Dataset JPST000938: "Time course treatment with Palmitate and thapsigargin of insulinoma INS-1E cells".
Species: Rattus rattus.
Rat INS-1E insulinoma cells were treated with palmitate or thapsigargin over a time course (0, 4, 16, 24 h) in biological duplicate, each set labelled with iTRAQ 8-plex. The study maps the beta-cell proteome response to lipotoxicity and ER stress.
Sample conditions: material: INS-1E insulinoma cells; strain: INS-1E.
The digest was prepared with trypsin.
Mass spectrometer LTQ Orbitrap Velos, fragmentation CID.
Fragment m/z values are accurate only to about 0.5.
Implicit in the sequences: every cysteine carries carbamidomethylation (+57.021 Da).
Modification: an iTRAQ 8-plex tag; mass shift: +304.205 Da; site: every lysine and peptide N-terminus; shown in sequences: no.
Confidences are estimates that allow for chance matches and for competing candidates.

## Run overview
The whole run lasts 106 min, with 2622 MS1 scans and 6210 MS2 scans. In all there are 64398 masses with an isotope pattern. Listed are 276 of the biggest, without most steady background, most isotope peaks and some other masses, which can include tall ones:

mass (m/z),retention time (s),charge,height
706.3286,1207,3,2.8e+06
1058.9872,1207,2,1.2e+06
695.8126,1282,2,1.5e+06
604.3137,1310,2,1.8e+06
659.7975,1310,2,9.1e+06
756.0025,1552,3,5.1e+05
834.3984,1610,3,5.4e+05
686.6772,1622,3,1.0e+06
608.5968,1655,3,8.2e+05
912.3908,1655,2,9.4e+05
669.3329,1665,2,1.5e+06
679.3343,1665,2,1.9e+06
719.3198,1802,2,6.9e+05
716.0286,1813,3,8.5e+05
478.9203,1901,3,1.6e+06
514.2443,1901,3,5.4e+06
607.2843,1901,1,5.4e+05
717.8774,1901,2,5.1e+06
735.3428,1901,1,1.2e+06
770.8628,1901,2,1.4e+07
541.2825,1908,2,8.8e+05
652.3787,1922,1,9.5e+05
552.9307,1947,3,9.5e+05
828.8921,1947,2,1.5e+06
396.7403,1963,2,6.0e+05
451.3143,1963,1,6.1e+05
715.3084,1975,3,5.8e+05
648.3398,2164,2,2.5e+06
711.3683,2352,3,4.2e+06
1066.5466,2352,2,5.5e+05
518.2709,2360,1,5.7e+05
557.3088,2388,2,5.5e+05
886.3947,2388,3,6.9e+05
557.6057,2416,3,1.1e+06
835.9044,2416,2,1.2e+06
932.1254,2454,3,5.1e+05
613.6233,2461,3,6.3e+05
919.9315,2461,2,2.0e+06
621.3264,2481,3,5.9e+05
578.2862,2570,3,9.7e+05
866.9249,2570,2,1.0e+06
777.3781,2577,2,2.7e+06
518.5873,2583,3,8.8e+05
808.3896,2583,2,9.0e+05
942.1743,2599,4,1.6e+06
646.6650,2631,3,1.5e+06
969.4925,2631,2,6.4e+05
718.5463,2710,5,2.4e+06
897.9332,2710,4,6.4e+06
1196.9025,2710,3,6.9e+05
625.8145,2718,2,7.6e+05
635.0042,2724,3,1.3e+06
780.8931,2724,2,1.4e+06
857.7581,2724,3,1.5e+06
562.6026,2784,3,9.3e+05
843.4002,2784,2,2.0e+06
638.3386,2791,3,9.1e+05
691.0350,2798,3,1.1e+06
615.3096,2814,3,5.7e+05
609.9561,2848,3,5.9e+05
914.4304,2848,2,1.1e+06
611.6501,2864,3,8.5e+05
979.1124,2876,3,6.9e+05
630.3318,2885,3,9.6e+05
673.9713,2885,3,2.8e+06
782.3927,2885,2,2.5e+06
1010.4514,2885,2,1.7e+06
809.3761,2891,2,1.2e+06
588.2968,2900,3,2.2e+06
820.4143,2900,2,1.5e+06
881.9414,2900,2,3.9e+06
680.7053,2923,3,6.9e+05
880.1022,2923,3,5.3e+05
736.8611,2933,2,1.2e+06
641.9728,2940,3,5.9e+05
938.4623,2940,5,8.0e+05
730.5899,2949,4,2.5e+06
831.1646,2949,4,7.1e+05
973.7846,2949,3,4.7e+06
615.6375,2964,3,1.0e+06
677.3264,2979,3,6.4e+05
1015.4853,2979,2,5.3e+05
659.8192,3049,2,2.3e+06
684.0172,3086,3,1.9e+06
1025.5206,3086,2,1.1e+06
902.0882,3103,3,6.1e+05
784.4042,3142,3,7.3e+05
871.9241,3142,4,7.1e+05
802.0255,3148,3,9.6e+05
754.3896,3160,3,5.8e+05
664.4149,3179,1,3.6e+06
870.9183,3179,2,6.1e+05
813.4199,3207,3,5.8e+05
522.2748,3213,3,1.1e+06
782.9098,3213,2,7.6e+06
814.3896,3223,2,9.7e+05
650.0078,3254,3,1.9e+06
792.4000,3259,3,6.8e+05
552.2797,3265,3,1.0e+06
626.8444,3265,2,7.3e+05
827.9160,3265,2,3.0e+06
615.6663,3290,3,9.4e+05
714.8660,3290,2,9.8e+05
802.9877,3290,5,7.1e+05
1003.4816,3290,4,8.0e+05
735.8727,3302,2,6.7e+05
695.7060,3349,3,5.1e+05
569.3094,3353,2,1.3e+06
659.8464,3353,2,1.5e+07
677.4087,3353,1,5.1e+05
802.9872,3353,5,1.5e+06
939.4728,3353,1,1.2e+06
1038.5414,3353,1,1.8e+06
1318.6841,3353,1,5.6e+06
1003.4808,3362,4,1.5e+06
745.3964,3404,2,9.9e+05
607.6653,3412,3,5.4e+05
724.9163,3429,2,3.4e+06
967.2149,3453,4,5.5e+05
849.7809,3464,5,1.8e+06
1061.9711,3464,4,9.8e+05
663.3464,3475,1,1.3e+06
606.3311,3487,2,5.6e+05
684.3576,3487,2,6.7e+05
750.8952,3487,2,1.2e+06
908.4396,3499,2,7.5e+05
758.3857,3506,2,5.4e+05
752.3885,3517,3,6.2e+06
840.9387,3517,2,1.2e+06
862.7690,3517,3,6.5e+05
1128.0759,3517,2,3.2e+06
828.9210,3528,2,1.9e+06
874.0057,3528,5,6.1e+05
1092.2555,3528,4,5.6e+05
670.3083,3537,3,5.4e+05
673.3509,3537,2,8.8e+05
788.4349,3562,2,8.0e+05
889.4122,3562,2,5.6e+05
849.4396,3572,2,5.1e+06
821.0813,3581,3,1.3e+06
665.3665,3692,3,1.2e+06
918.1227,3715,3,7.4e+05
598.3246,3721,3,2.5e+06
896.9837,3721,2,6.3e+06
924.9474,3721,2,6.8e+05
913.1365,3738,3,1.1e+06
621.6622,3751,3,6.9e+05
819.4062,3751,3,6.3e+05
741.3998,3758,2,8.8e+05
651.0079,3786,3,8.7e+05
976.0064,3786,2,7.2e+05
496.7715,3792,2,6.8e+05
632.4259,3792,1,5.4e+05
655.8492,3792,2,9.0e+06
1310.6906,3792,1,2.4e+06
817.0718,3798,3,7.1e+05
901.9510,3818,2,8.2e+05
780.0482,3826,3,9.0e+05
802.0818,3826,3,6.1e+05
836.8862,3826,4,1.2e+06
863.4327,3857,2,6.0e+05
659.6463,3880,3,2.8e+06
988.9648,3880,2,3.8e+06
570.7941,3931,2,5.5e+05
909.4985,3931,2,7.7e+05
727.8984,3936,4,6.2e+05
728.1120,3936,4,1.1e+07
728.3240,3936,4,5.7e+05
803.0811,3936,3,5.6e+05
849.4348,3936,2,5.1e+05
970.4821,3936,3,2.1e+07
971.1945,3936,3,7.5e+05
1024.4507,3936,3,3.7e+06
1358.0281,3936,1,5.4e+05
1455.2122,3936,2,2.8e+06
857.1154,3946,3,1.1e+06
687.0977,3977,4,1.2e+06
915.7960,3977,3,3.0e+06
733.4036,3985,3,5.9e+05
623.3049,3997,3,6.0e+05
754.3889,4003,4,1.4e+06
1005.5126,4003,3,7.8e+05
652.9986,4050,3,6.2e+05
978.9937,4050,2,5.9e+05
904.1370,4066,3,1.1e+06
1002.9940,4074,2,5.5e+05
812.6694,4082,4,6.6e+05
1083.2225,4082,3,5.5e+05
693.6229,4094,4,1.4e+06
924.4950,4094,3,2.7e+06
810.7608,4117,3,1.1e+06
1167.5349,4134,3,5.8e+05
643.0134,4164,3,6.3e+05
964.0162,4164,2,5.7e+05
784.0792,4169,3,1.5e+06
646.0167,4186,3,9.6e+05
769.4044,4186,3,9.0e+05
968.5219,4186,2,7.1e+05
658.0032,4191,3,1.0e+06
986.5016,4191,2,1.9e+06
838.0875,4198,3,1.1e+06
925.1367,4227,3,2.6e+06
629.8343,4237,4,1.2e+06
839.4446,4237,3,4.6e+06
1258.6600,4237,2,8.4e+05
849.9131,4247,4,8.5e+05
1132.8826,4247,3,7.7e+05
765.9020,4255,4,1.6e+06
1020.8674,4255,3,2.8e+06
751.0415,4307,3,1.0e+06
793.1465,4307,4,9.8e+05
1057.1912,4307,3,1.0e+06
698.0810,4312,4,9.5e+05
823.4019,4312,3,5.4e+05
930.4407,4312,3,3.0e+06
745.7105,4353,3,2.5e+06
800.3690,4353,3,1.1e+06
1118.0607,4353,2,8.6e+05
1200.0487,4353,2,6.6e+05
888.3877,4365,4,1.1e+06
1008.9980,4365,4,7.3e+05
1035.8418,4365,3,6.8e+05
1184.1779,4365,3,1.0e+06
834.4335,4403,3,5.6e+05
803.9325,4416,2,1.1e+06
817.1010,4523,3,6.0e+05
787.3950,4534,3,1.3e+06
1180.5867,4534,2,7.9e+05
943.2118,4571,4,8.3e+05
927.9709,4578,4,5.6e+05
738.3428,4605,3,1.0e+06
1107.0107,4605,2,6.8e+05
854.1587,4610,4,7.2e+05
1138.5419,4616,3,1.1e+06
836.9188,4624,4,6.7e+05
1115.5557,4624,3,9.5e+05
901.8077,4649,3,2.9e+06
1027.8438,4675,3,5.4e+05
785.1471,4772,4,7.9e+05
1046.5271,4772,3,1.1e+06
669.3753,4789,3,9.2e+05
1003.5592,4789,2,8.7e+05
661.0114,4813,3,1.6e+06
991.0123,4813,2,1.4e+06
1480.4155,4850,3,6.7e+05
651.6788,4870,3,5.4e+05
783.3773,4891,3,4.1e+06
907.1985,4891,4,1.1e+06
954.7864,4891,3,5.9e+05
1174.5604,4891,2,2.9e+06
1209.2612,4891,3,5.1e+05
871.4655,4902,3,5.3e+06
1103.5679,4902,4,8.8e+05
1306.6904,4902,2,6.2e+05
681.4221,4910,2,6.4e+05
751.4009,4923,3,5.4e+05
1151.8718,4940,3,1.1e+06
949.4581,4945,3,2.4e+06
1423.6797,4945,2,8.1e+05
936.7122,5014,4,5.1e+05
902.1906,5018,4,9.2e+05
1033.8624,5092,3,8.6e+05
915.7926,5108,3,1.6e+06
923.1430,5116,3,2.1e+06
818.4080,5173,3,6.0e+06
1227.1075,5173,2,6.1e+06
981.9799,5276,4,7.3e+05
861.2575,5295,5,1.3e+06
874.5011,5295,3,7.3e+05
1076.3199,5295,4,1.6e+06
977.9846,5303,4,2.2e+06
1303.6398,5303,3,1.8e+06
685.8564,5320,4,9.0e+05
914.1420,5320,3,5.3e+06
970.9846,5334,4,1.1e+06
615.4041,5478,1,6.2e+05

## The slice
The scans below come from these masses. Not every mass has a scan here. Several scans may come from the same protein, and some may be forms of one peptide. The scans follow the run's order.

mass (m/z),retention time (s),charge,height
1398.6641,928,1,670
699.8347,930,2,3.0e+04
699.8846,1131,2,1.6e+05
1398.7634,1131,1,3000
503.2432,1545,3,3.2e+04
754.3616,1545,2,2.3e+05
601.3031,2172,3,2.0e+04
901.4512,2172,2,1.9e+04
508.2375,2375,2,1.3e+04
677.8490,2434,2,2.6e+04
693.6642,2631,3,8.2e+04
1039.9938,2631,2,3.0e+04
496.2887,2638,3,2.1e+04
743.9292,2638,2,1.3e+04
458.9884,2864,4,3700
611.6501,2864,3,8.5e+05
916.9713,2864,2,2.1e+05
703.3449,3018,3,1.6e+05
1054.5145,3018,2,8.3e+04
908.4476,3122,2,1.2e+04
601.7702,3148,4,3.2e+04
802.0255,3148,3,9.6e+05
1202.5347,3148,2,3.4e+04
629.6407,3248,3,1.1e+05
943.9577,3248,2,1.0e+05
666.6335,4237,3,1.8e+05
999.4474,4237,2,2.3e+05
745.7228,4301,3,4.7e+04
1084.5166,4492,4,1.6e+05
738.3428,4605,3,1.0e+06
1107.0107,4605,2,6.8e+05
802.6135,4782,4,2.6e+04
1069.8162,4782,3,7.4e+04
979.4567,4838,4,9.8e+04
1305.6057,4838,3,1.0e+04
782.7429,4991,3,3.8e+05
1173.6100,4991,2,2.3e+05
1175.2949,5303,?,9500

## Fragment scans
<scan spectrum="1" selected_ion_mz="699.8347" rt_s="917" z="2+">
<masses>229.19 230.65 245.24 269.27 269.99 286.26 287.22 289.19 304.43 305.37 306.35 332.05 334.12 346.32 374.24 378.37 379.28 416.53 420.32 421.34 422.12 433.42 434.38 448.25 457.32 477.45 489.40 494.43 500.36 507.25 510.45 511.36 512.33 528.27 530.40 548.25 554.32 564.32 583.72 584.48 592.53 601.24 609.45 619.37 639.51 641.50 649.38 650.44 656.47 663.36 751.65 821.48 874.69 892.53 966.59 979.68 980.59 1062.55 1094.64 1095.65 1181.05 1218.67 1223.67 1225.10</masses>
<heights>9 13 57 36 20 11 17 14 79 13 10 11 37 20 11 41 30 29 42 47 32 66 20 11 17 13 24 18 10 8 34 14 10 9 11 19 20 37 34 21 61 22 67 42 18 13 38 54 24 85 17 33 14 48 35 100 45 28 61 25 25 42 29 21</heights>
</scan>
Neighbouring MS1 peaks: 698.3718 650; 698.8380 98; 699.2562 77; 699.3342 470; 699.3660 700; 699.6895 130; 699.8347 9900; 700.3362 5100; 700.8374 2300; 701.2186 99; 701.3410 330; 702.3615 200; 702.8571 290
Annotation: 304.43 [y2] | 433.42 [y3] | 548.25 [y4] | 649.38 [y5] | 821.48 [y7] | 892.53 [y8] | 979.68 [y9] | 420.32 [b1] | 507.25 [b2] | 966.59 [b7] | 1095.65 [b8] | 286.26 [y2-18] | 287.22 [y2-17] | 530.40 [y4-18] | 489.40 [b2-18] | 434.38 [y3 13C] | 980.59 [y9 13C]
ID: DSAATTDEER [0.99]

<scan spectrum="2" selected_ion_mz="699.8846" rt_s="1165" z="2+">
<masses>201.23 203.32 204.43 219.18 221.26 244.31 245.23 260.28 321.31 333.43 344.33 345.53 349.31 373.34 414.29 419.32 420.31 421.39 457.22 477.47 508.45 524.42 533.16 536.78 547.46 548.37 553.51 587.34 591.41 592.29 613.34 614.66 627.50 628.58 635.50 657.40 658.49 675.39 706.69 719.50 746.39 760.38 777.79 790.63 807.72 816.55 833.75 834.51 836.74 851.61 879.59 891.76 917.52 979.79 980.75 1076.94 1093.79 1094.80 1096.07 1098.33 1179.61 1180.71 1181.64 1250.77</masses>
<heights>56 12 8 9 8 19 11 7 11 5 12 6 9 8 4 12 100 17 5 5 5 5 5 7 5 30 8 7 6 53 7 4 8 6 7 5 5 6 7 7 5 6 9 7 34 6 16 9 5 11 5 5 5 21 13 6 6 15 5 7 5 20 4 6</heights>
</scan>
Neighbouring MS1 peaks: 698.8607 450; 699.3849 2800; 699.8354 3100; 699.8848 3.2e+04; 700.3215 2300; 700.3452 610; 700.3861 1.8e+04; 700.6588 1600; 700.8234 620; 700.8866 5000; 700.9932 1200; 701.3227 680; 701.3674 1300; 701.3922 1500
Annotation: 548.37 [y2] | 635.50 [y3] | 706.69 [y4] | 807.72 [y5] | 979.79 [y7] | 420.31 [b1] | 477.47 [b2] | 592.29 [b3] | 851.61 [b6] | 790.63 [y5-17] | 675.39 [b4-18] | 746.39 [b5-18] | 421.39 [b1 13C] | 980.75 [y7 13C]
ID: N[Deamidated]GDTASPK [0.98]

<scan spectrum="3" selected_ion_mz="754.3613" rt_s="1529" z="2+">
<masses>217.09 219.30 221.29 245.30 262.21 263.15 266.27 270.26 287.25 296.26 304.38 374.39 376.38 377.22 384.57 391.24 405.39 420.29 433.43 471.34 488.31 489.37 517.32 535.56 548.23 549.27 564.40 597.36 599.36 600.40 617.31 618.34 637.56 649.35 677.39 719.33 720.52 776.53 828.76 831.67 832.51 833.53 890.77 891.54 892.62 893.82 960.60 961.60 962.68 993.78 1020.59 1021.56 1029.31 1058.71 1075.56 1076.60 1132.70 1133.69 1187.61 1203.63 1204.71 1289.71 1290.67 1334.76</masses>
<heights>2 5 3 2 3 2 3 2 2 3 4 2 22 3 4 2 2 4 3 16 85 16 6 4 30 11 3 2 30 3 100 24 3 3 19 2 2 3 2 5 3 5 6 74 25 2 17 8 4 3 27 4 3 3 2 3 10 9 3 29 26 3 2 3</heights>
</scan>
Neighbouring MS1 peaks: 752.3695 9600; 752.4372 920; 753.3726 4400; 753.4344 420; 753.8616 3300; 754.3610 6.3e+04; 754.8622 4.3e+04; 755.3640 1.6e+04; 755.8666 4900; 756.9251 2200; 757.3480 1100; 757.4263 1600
Annotation: 304.38 [y2] | 391.24 [y3] | 488.31 [y4] | 617.31 [y5] | 831.67 [y7] | 960.60 [y8] | 1075.56 [y9] | 1132.70 [y10] | 376.38 [b1] | 433.43 [b2] | 548.23 [b3] | 677.39 [b4] | 776.53 [b5] | 891.54 [b6] | 1020.59 [b7] | 287.25 [y2-17] | 374.39 [y3-17] | 471.34 [y4-17] | 599.36 [y5-18] | 405.39 [a2] | 649.35 [a4] | 377.22 [b1 13C] | 489.37 [y4 13C] | 549.27 [b3 13C] | 618.34 [y5 13C] | 832.51 [y7 13C] | 892.62 [b6 13C] | 961.60 [y8 13C] | 1021.56 [b7 13C] | 1133.69 [y10 13C]
ID: AGDEVDEPSER [0.99]

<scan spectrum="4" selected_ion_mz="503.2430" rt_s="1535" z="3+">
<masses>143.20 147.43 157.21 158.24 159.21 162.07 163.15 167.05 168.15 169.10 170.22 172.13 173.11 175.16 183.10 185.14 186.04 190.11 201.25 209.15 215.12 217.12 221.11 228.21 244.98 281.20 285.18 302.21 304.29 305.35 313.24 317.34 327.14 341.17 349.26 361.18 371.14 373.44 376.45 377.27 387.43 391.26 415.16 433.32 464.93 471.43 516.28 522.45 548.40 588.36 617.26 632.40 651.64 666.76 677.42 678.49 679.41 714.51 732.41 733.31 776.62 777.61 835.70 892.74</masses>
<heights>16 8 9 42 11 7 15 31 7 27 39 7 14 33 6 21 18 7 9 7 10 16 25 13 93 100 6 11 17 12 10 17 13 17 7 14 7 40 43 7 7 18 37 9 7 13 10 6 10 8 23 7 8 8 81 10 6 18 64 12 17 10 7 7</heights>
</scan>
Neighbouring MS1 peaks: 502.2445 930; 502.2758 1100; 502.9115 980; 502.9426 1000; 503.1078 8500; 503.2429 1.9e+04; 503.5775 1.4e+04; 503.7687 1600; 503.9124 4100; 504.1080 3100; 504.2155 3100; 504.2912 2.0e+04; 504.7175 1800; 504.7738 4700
The same neutral mass as scan 3, at another charge and at about the same time. Shared peaks include scan 3's b1, b2, b3, b4, b5, y2, y3 and y5.
Annotation: 175.16 [y1] | 304.29 [y2] | 391.26 [y3] | 244.98 [y4(2+)] | 617.26 [y5] | 732.41 [y6] | 376.45 [b1] | 433.32 [b2] | 548.40 [b3] | 677.42 [b4] | 776.62 [b5] | 157.21 [y1-18] | 377.27 [b1 13C] | 678.49 [b4 13C] | 733.31 [y6 13C] | 777.61 [b5 13C]
ID: AGDEVDEPSER [0.99]

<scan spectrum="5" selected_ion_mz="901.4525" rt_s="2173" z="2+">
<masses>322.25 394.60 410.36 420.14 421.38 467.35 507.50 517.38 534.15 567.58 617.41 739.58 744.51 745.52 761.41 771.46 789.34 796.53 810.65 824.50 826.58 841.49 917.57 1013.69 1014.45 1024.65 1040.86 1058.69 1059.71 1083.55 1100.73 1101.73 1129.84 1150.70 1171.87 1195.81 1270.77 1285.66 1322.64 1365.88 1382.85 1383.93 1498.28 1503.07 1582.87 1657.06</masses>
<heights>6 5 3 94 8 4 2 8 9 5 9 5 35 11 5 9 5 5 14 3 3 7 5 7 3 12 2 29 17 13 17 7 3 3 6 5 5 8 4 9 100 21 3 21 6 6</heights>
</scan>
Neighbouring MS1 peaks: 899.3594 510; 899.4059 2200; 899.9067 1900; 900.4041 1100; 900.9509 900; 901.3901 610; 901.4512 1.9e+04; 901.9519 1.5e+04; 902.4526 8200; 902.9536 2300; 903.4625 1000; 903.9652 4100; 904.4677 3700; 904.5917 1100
Annotation: 744.51 [y7] | 1013.69 [y10] | 1100.73 [y11] | 1171.87 [y12] | 1285.66 [y13] | 1382.85 [y14] | 517.38 [b2] | 1058.69 [b8] | 1129.84 [b9] | 841.49 [y8-18] | 1365.88 [y14-17] | 771.46 [b5-18] | 745.52 [y7 13C] | 1059.71 [b8 13C] | 1383.93 [y14 13C]
ID: DPNASPGDAGEQAIR [0.99]

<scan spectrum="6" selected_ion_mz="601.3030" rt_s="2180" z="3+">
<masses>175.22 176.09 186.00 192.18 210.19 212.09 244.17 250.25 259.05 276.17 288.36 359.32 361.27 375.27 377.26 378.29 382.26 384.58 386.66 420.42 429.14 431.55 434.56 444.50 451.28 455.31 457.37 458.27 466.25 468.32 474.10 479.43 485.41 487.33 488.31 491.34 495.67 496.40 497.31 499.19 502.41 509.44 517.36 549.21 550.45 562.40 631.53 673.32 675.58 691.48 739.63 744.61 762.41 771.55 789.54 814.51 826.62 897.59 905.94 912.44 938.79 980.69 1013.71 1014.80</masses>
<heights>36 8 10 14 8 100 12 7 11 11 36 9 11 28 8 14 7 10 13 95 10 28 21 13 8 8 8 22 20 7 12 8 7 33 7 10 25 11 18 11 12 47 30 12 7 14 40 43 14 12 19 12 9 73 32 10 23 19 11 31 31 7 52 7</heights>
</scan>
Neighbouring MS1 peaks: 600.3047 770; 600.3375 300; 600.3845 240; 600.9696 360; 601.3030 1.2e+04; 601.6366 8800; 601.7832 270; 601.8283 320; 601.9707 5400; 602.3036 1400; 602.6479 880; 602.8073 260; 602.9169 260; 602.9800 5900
Same neutral mass as scan 5, at another charge and at about the same time. The peaks in common include scan 5's b2, y7 and y10.
Annotation: 175.22 [y1] | 288.36 [y2] | 359.32 [y3] | 487.33 [y4] | 673.32 [y6] | 744.61 [y7] | 1013.71 [y10] | 420.42 [b1] | 517.36 [b2] | 631.53 [b3] | 789.54 [b5] | 814.51 [b14(2+)] | 771.55 [b5-18] | 488.31 [y4 13C] | 1014.80 [y10 13C]
ID: DPNASPGDAGEQAIR [0.99]

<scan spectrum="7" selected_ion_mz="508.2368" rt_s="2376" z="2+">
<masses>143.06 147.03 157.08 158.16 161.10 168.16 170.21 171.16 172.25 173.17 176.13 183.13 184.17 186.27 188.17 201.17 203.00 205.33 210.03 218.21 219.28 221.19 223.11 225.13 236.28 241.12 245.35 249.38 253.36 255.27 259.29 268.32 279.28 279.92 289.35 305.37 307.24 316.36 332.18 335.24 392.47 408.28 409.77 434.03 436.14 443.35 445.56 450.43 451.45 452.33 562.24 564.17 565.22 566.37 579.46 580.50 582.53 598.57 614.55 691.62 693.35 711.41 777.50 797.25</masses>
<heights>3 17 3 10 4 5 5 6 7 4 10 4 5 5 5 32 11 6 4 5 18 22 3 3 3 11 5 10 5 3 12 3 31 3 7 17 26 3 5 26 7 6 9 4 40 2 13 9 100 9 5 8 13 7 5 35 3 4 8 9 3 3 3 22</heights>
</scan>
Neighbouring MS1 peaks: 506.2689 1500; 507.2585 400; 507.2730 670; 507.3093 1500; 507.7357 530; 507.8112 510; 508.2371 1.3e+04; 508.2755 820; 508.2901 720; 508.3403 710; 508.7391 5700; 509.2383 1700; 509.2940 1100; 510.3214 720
Annotation: none made
ID: not identified

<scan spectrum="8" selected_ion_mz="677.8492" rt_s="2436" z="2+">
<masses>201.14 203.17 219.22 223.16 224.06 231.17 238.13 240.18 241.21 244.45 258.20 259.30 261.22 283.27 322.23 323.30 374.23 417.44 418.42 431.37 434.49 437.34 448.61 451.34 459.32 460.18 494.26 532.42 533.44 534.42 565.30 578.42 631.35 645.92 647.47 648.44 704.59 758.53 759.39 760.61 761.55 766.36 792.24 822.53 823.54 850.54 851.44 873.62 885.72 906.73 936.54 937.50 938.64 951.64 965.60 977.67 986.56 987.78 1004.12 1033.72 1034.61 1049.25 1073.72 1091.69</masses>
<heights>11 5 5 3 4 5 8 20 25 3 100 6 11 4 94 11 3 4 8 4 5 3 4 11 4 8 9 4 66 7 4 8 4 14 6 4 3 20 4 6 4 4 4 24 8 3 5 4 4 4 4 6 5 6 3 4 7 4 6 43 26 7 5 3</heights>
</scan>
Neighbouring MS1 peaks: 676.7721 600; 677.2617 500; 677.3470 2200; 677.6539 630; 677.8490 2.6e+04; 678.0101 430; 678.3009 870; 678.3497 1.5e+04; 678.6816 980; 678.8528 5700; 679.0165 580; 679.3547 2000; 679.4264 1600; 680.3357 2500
Annotation: 322.23 [y2] | 437.34 [y3] | 494.26 [y4] | 822.53 [y8] | 937.50 [y9] | 418.42 [b1] | 533.44 [b2] | 647.47 [b4] | 760.61 [b5] | 1033.72 [b8] | 578.42 [y5-17] | 534.42 [b2 13C] | 761.55 [b5 13C] | 823.54 [y8 13C] | 1034.61 [b8 13C]
ID: IDGGITGN[Deamidated]M[Oxidation]R [0.99]

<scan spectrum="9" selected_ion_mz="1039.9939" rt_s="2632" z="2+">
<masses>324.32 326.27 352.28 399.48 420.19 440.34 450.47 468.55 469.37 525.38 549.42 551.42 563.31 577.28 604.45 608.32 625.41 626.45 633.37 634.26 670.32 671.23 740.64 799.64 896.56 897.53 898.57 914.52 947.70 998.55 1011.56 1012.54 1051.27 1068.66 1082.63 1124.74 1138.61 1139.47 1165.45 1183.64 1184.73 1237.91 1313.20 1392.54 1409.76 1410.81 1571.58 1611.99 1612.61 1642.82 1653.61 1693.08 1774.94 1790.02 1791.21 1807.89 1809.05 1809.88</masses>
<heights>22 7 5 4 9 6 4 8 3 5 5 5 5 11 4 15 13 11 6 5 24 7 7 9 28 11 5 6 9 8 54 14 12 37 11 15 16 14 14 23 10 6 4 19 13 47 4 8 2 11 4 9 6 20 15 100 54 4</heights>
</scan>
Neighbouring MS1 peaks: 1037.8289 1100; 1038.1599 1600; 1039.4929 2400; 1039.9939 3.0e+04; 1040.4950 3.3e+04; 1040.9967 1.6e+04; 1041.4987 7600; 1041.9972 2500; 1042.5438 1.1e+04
Annotation: 1068.66 [y10] | 468.55 [b1] | 1011.56 [b6] | 1082.63 [b7] | 1807.89 [b14] | 551.42 [b2-18] | 1790.02 [b14-18] | 440.34 [a1] | 670.32 [y6 or b3] | 896.56 [b5 or y8] | 1183.64 [y11 or b8] | 1409.76 [b10 or y13] | 1012.54 [b6 13C] | 1791.21 [b14-18 13C] | 1809.05 [b14 13C]
ID: YTTPEDATPEPGEDPR [0.99]

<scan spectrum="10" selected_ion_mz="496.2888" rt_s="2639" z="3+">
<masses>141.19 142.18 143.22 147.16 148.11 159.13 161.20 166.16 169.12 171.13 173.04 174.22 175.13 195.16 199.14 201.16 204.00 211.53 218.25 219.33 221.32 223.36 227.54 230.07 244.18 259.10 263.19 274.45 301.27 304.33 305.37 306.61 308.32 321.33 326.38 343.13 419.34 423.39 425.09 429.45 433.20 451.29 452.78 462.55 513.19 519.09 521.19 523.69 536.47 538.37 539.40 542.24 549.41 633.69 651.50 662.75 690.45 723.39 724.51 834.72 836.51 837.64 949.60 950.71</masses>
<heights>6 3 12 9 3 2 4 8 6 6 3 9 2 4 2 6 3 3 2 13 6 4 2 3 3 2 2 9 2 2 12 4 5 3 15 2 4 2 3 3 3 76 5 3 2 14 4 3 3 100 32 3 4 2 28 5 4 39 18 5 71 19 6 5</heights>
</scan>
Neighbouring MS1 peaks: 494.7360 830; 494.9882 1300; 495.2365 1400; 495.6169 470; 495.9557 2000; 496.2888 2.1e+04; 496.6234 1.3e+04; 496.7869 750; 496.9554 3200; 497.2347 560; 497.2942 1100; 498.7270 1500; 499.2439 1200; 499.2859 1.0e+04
Annotation: 451.29 [y1] | 538.37 [y2] | 651.50 [y3] | 326.38 [y3(2+)] | 723.39 [b4] | 836.51 [b5] | 949.60 [b6] | 519.09 [b7(2+)] | 539.40 [y2 13C] | 724.51 [b4 13C] | 837.64 [b5 13C]
ID: TDSDIISK [0.95]

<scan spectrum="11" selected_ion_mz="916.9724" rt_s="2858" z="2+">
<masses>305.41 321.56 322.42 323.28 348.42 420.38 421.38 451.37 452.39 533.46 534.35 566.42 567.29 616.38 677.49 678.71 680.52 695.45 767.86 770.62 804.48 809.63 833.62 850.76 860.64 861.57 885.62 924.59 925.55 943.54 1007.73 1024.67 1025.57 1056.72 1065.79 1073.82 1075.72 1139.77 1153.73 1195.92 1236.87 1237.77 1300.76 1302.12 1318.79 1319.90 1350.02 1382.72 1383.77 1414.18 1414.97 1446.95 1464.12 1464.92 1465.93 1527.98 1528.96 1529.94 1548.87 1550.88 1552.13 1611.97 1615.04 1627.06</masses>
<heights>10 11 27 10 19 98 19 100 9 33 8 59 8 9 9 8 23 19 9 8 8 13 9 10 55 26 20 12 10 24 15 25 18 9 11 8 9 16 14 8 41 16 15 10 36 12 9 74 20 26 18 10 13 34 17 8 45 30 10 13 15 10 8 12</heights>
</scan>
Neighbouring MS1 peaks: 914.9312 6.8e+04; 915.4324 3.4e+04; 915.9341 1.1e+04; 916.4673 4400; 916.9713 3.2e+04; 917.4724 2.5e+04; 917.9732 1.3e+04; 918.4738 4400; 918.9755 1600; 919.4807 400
Annotation: 451.37 [y1] | 566.42 [y2] | 695.45 [y3] | 1024.67 [y6] | 1153.73 [y7] | 1300.76 [y8] | 420.38 [b1] | 533.46 [b2] | 680.52 [b3] | 809.63 [b4] | 924.59 [b5] | 1382.72 [b9] | 677.49 [y3-18] | 421.38 [b1 13C] | 452.39 [y1 13C] | 534.35 [b2 13C] | 567.29 [y2 13C] | 1383.77 [b9 13C]
ID: DIM[Oxidation]EDTIEDK [0.99]

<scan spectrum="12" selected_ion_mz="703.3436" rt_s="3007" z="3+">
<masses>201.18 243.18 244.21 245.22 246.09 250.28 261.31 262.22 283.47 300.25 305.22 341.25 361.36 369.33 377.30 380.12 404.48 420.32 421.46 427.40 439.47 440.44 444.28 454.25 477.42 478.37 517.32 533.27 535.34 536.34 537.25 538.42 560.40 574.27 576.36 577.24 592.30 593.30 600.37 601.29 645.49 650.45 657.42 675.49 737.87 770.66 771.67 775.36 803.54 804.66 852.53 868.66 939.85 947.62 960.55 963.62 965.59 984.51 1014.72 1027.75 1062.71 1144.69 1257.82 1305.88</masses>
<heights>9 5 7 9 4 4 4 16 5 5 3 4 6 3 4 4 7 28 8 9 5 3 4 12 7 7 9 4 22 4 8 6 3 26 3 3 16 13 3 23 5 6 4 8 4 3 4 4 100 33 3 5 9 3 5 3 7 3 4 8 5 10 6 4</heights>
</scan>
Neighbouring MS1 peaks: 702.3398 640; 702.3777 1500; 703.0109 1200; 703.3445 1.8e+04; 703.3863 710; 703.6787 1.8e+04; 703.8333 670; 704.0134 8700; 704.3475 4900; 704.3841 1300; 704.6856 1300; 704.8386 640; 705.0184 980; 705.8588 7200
Annotation: 262.22 [y2] | 377.30 [y3] | 478.37 [y4] | 535.34 [y5] | 592.30 [y6] | 852.53 [y8] | 965.59 [y9] | 576.36 [y11(2+)] | 420.32 [b1] | 675.49 [b4] | 803.54 [b5] | 1014.72 [b8] | 244.21 [y2-18] | 245.22 [y2-17] | 574.27 [y6-18] | 600.37 [b3-18] | 657.42 [b4-18] | 517.32 [b2 or y5-18] | 421.46 [b1 13C] | 536.34 [y5 13C] | 804.66 [b5 13C]
ID: DPTGQPGGELM[Oxidation]LGGTDSR [0.99]

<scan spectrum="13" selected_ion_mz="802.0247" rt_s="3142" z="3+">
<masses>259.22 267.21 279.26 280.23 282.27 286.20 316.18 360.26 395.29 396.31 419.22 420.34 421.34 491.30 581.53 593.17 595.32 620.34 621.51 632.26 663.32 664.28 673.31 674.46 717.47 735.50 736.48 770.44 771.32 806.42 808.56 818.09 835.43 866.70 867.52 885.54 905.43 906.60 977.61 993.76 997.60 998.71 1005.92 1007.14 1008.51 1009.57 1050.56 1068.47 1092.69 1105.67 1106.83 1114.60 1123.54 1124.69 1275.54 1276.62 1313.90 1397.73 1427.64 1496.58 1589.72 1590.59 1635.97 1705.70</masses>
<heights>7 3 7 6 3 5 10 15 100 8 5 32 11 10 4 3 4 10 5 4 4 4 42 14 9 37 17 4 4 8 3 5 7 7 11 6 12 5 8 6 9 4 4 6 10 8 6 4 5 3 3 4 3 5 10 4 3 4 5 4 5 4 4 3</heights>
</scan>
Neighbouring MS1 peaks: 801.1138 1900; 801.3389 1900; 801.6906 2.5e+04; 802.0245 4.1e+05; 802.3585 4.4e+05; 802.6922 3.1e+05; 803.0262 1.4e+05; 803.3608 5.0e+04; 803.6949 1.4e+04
Annotation: 395.29 [y3] | 673.31 [y5] | 1008.51 [y8] | 1123.54 [y9] | 835.43 [y14(2+)] | 420.34 [b1] | 491.30 [b2] | 620.34 [b3] | 735.50 [b4] | 806.42 [b5] | 905.43 [b6] | 1068.47 [b7] | 866.70 [b13(2+)] | 717.47 [b4-18] | 1050.56 [b7-18] | 396.31 [y3 13C] | 421.34 [b1 13C] | 621.51 [b3 13C] | 674.46 [y5 13C] | 736.48 [b4 13C] | 906.60 [b6 13C] | 1009.57 [y8 13C]
ID: DAEDAVYGRDGYDYDGYR [0.99]

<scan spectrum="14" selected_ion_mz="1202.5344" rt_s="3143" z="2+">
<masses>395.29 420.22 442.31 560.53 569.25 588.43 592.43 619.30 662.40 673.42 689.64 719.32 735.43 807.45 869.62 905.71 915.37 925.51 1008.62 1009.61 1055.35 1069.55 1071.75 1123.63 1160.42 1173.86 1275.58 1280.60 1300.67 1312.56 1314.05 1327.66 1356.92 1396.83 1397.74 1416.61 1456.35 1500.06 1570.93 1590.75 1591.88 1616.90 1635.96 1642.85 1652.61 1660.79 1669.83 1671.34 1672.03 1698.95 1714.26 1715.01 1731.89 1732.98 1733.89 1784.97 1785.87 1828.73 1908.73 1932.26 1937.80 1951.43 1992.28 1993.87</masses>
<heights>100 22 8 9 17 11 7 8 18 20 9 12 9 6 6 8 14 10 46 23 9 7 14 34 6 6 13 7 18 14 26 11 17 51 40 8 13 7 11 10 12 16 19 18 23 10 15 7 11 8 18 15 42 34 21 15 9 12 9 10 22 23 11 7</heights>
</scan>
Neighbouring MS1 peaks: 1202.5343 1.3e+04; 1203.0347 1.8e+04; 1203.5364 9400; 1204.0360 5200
The same neutral mass as scan 13, in a different charge state and at about the same time. The peaks in common include scan 13's b1, b4, b6, y3, y5, y8 and y9.
Annotation: 395.29 [y3] | 673.42 [y5] | 1008.62 [y8] | 1123.63 [y9] | 1669.83 [y14] | 1784.97 [y15] | 420.22 [b1] | 735.43 [b4] | 905.71 [b6] | 1396.83 [b10] | 1616.90 [b12] | 1731.89 [b13] | 1715.01 [b13-17] | 592.43 [a3] | 1009.61 [y8 13C] | 1397.74 [b10 13C] | 1732.98 [b13 13C] | 1785.87 [y15 13C]
ID: DAEDAVYGRDGYDYDGYR [0.99]

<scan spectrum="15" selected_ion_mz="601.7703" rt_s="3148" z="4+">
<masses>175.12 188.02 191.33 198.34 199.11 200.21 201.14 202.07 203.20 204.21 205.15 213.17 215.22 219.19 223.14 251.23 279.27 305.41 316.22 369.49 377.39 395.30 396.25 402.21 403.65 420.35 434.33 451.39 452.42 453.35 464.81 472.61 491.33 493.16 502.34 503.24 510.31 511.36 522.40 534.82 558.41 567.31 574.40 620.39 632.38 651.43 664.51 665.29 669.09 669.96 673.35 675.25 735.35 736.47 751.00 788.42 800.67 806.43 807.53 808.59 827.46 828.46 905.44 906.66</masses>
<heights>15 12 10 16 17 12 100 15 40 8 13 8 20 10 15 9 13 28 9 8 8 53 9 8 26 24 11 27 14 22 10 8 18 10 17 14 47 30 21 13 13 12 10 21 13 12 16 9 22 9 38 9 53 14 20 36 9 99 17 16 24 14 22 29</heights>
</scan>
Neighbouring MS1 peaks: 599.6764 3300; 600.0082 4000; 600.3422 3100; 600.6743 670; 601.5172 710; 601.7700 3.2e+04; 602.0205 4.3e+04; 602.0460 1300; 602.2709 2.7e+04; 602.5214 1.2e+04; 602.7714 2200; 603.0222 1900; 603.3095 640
The same neutral mass as scan 13, in a different charge state and at about the same time. Recurring here: scan 13's b1, b2, b3, b4, b5, b6, y3 and y5.
Annotation: 175.12 [y1] | 395.30 [y3] | 198.34 [y3(2+)] | 510.31 [y4] | 673.35 [y5] | 788.42 [y6] | 669.09 [y11(2+)] | 420.35 [b1] | 491.33 [b2] | 620.39 [b3] | 735.35 [b4] | 806.43 [b5] | 905.44 [b6] | 396.25 [y3 13C] | 736.47 [b4 13C] | 807.53 [b5 13C]
ID: DAEDAVYGRDGYDYDGYR [0.99]

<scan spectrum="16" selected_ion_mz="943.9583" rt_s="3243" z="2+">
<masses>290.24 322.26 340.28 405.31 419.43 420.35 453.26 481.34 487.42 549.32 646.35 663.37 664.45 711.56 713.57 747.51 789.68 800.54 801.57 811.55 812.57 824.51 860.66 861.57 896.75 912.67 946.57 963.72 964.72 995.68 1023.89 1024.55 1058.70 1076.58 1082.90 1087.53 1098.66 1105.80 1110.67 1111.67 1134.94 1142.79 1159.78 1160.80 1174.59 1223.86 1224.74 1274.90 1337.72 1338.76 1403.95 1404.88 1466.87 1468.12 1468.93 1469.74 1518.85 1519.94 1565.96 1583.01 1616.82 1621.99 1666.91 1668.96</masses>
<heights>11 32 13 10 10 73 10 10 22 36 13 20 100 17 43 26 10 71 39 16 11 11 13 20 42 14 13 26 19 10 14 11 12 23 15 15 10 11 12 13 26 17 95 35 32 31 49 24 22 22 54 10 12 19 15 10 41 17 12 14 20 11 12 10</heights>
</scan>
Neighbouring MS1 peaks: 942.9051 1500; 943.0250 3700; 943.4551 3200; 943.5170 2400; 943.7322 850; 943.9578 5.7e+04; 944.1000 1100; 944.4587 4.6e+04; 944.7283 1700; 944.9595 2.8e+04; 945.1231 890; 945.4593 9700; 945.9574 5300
Annotation: 487.42 [y4] | 713.57 [y6] | 800.54 [y7] | 963.72 [y8] | 1076.58 [y9] | 1223.86 [y10] | 1338.76 [y11] | 420.35 [b1] | 549.32 [b2] | 664.45 [b3] | 811.55 [b4] | 1087.53 [b6] | 1174.59 [b7] | 946.57 [y8-17] | 1058.70 [y9-18] | 646.35 [b3-18] | 801.57 [y7 13C] | 812.57 [b4 13C] | 964.72 [y8 13C]
ID: DEDM[Oxidation]LYSPELAQR [0.99]

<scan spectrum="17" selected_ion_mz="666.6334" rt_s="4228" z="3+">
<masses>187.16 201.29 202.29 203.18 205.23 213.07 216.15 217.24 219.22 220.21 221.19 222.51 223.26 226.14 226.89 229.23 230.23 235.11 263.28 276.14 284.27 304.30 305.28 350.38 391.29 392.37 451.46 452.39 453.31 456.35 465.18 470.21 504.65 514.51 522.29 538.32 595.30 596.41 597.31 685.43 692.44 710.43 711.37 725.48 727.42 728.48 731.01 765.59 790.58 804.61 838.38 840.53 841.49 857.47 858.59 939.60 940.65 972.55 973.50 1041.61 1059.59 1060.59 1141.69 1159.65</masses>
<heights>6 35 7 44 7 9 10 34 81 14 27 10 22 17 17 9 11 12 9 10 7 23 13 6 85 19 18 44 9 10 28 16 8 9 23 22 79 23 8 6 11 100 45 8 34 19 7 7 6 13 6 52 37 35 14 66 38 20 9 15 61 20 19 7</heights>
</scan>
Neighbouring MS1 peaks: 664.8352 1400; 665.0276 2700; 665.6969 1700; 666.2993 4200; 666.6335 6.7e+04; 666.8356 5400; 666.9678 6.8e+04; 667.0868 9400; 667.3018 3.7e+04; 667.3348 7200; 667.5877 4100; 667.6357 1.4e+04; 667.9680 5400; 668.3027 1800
Annotation: 304.30 [y2] | 391.29 [y3] | 538.32 [y4] | 595.30 [y5] | 710.43 [y6] | 857.47 [y7] | 972.55 [y8] | 1059.59 [y9] | 452.39 [b1] | 226.89 [b1(2+)] | 727.42 [b3] | 840.53 [b4] | 939.60 [b5] | 1141.69 [b7] | 731.01 [b10(2+)] | 804.61 [b11(2+)] | 692.44 [y6-18] | 392.37 [y3 13C] | 453.31 [b1 13C] | 596.41 [y5 13C] | 711.37 [y6 13C] | 728.48 [b3 13C] | 841.49 [b4 13C] | 858.59 [y7 13C] | 940.65 [b5 13C] | 973.50 [y8 13C] | 1060.59 [y9 13C]
ID: M[Oxidation]CDLVSDFDGFSER [0.99]

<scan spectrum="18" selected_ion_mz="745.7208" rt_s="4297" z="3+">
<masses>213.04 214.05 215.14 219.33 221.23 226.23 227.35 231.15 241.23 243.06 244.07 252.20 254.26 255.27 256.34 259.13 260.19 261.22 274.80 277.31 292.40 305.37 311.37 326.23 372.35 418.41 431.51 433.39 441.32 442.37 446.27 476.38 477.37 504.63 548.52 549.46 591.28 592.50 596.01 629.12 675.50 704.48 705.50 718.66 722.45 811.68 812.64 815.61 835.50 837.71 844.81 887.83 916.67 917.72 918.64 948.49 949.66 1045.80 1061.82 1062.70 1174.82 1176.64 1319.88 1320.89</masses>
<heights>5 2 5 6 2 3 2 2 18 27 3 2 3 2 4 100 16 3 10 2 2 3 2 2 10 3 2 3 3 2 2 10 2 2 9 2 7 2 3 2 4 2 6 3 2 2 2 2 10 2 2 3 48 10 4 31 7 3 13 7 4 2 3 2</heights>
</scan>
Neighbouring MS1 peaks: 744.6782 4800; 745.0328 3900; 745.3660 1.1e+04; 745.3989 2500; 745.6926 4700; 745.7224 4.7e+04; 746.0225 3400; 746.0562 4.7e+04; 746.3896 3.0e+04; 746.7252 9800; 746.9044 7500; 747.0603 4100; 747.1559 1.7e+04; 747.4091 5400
Annotation: 476.38 [y4] | 591.28 [y5] | 916.67 [y8] | 1174.82 [y10] | 433.39 [b1] | 722.45 [b3] | 835.50 [b4] | 948.49 [b5] | 1061.82 [b6] | 1319.88 [b8] | 372.35 [y3-17] | 477.37 [y4 13C] | 917.72 [y8 13C] | 949.66 [b5 13C] | 1062.70 [b6 13C] | 1320.89 [b8 13C]
ID: QCELLLEEPDLDSTIR [0.99]

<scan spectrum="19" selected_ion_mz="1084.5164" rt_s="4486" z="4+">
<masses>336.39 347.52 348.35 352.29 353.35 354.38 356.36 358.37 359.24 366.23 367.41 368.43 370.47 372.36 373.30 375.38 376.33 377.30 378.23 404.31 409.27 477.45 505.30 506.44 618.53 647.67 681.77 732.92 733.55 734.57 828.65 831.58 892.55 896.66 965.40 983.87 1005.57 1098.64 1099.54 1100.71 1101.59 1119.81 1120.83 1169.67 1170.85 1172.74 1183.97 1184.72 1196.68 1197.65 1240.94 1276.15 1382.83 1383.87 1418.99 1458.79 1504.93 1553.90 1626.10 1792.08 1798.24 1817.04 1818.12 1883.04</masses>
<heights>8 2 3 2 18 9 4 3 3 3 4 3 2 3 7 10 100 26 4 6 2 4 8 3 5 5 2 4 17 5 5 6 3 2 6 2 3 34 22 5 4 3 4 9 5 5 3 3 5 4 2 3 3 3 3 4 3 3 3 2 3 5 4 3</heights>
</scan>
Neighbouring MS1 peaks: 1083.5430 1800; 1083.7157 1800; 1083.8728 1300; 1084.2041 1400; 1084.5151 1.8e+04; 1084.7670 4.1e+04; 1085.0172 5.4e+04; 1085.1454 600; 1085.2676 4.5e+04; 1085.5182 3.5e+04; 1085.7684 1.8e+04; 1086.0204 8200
Annotation: 892.55 [y8] | 1005.57 [y9] | 376.33 [b1] | 505.30 [b2] | 618.53 [b3] | 733.55 [b4] | 896.66 [b5] | 1098.64 [b7] | 1169.67 [b8] | 348.35 [a1] | 477.45 [a2] | 377.30 [b1 13C] | 506.44 [b2 13C] | 734.57 [b4 13C] | 1099.54 [b7 13C] | 1170.85 [b8 13C]
ID: AEIDYSDAPDEFRDPLM[Dioxidation]DTLMTDPVRLPSGTIM[Oxidation]DR [0.15]; alternatively AEIDYSDAPDEFRDPLMDTLM[Dioxidation]TDPVRLPSGTIM[Oxidation]DR [0.10]
Same sequence; the site is what is uncertain.

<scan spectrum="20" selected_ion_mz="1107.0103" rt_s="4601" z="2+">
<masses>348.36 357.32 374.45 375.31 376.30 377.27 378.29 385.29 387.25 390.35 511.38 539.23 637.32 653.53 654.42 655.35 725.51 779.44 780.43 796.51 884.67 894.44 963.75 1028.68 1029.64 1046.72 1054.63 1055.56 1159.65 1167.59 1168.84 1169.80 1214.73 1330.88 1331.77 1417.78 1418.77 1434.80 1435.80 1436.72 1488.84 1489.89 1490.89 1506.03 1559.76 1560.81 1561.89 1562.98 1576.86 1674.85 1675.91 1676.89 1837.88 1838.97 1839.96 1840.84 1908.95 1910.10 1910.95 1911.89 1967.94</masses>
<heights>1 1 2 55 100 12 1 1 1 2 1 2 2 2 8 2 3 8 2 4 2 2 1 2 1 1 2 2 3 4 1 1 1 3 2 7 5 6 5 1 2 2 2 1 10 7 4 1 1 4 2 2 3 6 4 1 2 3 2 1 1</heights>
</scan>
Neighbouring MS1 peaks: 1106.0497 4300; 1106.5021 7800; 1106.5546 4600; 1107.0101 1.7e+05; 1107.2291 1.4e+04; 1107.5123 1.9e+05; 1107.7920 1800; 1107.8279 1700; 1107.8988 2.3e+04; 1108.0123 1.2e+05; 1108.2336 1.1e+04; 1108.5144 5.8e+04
Annotation: 375.31 [y3] | 779.44 [y7] | 1054.63 [y9] | 1167.59 [y10] | 1417.78 [y12] | 1559.76 [y14] | 1674.85 [y15] | 1837.88 [y16] | 376.30 [b1] | 654.42 [b3] | 725.51 [b4] | 796.51 [b5] | 1159.65 [b8] | 1434.80 [b10] | 1576.86 [b12] | 1838.97 [b14] | 1967.94 [b15] | 348.36 [a1] | 511.38 [a2] | 377.27 [b1 13C] | 655.35 [b3 13C] | 1418.77 [y12 13C] | 1435.80 [b10 13C] | 1560.81 [y14 13C] | 1675.91 [y15 13C] | 1839.96 [b14 13C]
ID: AYDAASYLCDAAFDEAR [0.99]

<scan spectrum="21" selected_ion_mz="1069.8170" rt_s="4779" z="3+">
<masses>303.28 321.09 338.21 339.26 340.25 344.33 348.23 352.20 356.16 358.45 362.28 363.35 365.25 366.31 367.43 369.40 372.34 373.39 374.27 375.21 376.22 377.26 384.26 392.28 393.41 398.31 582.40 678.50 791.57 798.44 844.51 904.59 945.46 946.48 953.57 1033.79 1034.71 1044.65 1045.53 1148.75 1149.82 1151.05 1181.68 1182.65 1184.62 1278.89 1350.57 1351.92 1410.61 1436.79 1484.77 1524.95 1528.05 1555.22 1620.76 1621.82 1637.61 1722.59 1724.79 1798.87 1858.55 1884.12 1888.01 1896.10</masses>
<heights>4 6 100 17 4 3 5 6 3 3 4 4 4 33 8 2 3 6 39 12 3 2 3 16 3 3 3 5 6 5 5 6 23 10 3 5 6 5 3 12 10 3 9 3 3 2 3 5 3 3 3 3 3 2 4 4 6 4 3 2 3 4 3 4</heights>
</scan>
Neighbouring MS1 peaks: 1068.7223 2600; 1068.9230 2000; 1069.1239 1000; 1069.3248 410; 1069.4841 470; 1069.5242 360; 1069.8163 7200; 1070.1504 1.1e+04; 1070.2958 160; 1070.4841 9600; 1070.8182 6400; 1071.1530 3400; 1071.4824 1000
Annotation: 338.21 [y2] | 582.40 [y4] | 798.44 [y6] | 945.46 [y7] | 1044.65 [y8] | 1181.68 [y9] | 1524.95 [y12] | 392.28 [b1] | 678.50 [b4] | 791.57 [b5] | 904.59 [b6] | 1033.79 [b7] | 1148.75 [b8] | 1798.87 [b13] | 393.41 [b1 13C] | 946.48 [y7 13C] | 1045.53 [y8 13C] | 1149.82 [b8 13C] | 1182.65 [y9 13C]
ID: SSAQLLEDW[Oxidation]GM[Oxidation]EDIDHVFSEEDYR [0.90]

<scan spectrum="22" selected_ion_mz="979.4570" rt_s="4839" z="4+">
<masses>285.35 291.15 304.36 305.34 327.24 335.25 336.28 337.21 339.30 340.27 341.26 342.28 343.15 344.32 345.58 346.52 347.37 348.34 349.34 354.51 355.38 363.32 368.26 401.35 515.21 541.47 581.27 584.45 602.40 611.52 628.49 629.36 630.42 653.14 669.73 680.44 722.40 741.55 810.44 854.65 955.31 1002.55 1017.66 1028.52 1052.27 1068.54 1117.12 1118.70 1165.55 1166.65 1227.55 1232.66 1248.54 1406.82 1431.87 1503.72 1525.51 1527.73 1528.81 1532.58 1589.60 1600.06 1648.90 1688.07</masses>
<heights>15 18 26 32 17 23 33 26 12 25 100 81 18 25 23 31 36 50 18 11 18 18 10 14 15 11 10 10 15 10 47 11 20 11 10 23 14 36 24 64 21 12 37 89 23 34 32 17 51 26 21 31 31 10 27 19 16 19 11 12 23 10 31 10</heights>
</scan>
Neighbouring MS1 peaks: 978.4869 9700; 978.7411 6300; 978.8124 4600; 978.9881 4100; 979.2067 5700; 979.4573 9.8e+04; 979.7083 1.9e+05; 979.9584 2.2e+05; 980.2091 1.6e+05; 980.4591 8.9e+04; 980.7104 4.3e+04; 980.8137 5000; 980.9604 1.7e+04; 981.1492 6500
Annotation: 304.36 [y2] | 401.35 [y3] | 628.49 [y5] | 741.55 [y6] | 854.65 [y7] | 1068.54 [y9] | 1028.52 [b6] | 1165.55 [b7] | 680.44 [b3-18 or y11(2+)] | 629.36 [y5 13C] | 1166.65 [b7 13C]
ID: YDDSQDHFCELDDERSPAAQYVDLLLNPER [0.90]

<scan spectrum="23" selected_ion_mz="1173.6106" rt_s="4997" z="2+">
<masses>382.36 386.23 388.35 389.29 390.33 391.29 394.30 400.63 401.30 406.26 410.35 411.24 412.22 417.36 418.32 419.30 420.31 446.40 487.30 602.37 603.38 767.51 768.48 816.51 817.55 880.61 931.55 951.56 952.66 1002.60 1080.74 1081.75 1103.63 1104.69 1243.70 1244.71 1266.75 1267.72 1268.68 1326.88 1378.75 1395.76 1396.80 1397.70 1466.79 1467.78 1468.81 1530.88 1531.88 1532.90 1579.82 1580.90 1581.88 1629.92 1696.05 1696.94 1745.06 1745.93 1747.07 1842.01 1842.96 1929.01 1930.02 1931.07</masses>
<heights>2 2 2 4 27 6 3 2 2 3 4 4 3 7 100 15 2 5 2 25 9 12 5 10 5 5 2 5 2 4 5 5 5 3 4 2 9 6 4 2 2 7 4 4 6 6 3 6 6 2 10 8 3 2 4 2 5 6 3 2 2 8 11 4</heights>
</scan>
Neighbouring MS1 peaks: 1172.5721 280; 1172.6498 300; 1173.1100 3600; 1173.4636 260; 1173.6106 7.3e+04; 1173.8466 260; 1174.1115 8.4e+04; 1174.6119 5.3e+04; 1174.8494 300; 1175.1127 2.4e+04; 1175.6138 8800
Annotation: 389.29 [y3] | 446.40 [y4] | 602.37 [y6] | 816.51 [y8] | 931.55 [y9] | 1002.60 [y10] | 1103.63 [y11] | 1266.75 [y12] | 1395.76 [y13] | 1466.79 [y14] | 1579.82 [y15] | 1842.01 [y17] | 1929.01 [y18] | 418.32 [b1] | 767.51 [b4] | 880.61 [b5] | 951.56 [b6] | 1080.74 [b7] | 1243.70 [b8] | 1530.88 [b11] | 1629.92 [b12] | 1745.06 [b13] | 1378.75 [y13-17] | 487.30 [b2-18] | 1326.88 [b9-18] | 390.33 [a1] | 1930.02 [a16] | 419.30 [b1 13C] | 603.38 [y6 13C] | 768.48 [b4 13C] | 817.55 [y8 13C] | 952.66 [b6 13C] | 1104.69 [y11 13C] | 1244.71 [b8 13C] | 1267.72 [y12 13C] | 1396.80 [y13 13C] | 1467.78 [y14 13C] | 1531.88 [b11 13C] | 1580.90 [y15 13C] | 1745.93 [b13 13C] | 1842.96 [y17 13C]
ID: ISFDLAEYTADVDGVGTLR [0.99]

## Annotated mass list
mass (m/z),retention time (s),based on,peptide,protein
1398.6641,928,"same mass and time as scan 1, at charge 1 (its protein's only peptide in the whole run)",DSAATTDEER,Ddb1 (rests on one peptide)
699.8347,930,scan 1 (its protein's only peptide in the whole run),DSAATTDEER,Ddb1 (rests on one peptide)
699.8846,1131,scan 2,N[Deamidated]GDTASPK,P4hb
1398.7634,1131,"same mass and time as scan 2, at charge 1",N[Deamidated]GDTASPK,P4hb
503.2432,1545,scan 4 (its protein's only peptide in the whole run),AGDEVDEPSER,Zfp512 (rests on one peptide)
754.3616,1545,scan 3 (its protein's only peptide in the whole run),AGDEVDEPSER,Zfp512 (rests on one peptide)
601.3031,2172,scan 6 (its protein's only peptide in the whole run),DPNASPGDAGEQAIR,Vcl (rests on one peptide)
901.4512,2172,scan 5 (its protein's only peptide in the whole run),DPNASPGDAGEQAIR,Vcl (rests on one peptide)
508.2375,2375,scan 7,unlabelled,-
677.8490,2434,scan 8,IDGGITGN[Deamidated]M[Oxidation]R,Chd4
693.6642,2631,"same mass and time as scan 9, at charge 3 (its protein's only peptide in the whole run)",YTTPEDATPEPGEDPR,Gnas (rests on one peptide)
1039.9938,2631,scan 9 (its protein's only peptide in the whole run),YTTPEDATPEPGEDPR,Gnas (rests on one peptide)
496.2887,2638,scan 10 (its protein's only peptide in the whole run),TDSDIISK,Snrpb2 (rests on one peptide)
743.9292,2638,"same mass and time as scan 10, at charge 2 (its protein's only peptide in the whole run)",TDSDIISK,Snrpb2 (rests on one peptide)
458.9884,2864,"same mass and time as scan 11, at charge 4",DIM[Oxidation]EDTIEDK,Stxbp1 (or a close relative)
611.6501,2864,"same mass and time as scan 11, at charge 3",DIM[Oxidation]EDTIEDK,Stxbp1 (or a close relative)
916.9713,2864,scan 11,DIM[Oxidation]EDTIEDK,Stxbp1 (or a close relative)
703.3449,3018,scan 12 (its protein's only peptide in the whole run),DPTGQPGGELM[Oxidation]LGGTDSR,Ctsd (rests on one peptide)
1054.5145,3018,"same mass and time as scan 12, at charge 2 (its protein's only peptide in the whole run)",DPTGQPGGELM[Oxidation]LGGTDSR,Ctsd (rests on one peptide)
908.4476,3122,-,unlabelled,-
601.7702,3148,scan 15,DAEDAVYGRDGYDYDGYR,Srsf1
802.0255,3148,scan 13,DAEDAVYGRDGYDYDGYR,Srsf1
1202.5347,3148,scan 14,DAEDAVYGRDGYDYDGYR,Srsf1
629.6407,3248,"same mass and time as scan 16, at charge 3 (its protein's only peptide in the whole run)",DEDM[Oxidation]LYSPELAQR,Wbp11 (rests on one peptide)
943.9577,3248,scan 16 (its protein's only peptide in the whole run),DEDM[Oxidation]LYSPELAQR,Wbp11 (rests on one peptide)
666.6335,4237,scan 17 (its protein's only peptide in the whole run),M[Oxidation]CDLVSDFDGFSER,Adss2 (rests on one peptide)
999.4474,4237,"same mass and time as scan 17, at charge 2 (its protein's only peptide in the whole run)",M[Oxidation]CDLVSDFDGFSER,Adss2 (rests on one peptide)
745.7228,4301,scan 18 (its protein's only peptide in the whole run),QCELLLEEPDLDSTIR,Ift140 (rests on one peptide)
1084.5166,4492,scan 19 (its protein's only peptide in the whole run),AEIDYSDAPDEFRDPLM[Dioxidation]DTLMTDPVRLPSGTIM[Oxidation]DR (only a guess),"Ube4b, if the peptide is right (rests on one peptide)"
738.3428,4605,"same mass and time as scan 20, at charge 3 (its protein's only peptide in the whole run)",AYDAASYLCDAAFDEAR,Tmpo (rests on one peptide)
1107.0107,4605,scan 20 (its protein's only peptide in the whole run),AYDAASYLCDAAFDEAR,Tmpo (rests on one peptide)
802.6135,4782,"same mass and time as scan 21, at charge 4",SSAQLLEDW[Oxidation]GM[Oxidation]EDIDHVFSEEDYR,Chd4
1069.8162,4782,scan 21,SSAQLLEDW[Oxidation]GM[Oxidation]EDIDHVFSEEDYR,Chd4
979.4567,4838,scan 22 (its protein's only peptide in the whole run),YDDSQDHFCELDDERSPAAQYVDLLLNPER,Ero1b (rests on one peptide)
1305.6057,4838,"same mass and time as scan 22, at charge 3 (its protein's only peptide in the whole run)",YDDSQDHFCELDDERSPAAQYVDLLLNPER,Ero1b (rests on one peptide)
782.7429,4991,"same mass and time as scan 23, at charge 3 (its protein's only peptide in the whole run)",ISFDLAEYTADVDGVGTLR,Gmds (rests on one peptide)
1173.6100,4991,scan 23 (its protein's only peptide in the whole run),ISFDLAEYTADVDGVGTLR,Gmds (rests on one peptide)
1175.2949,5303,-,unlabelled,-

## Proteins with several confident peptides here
- Scans 8 and 21: 2 peptides of Chromodomain-helicase-DNA-binding protein 4 (Chd4, E9PU01, Rattus norvegicus). These scans cover residues 150-173 and 1096-1105 of its 1928 residues.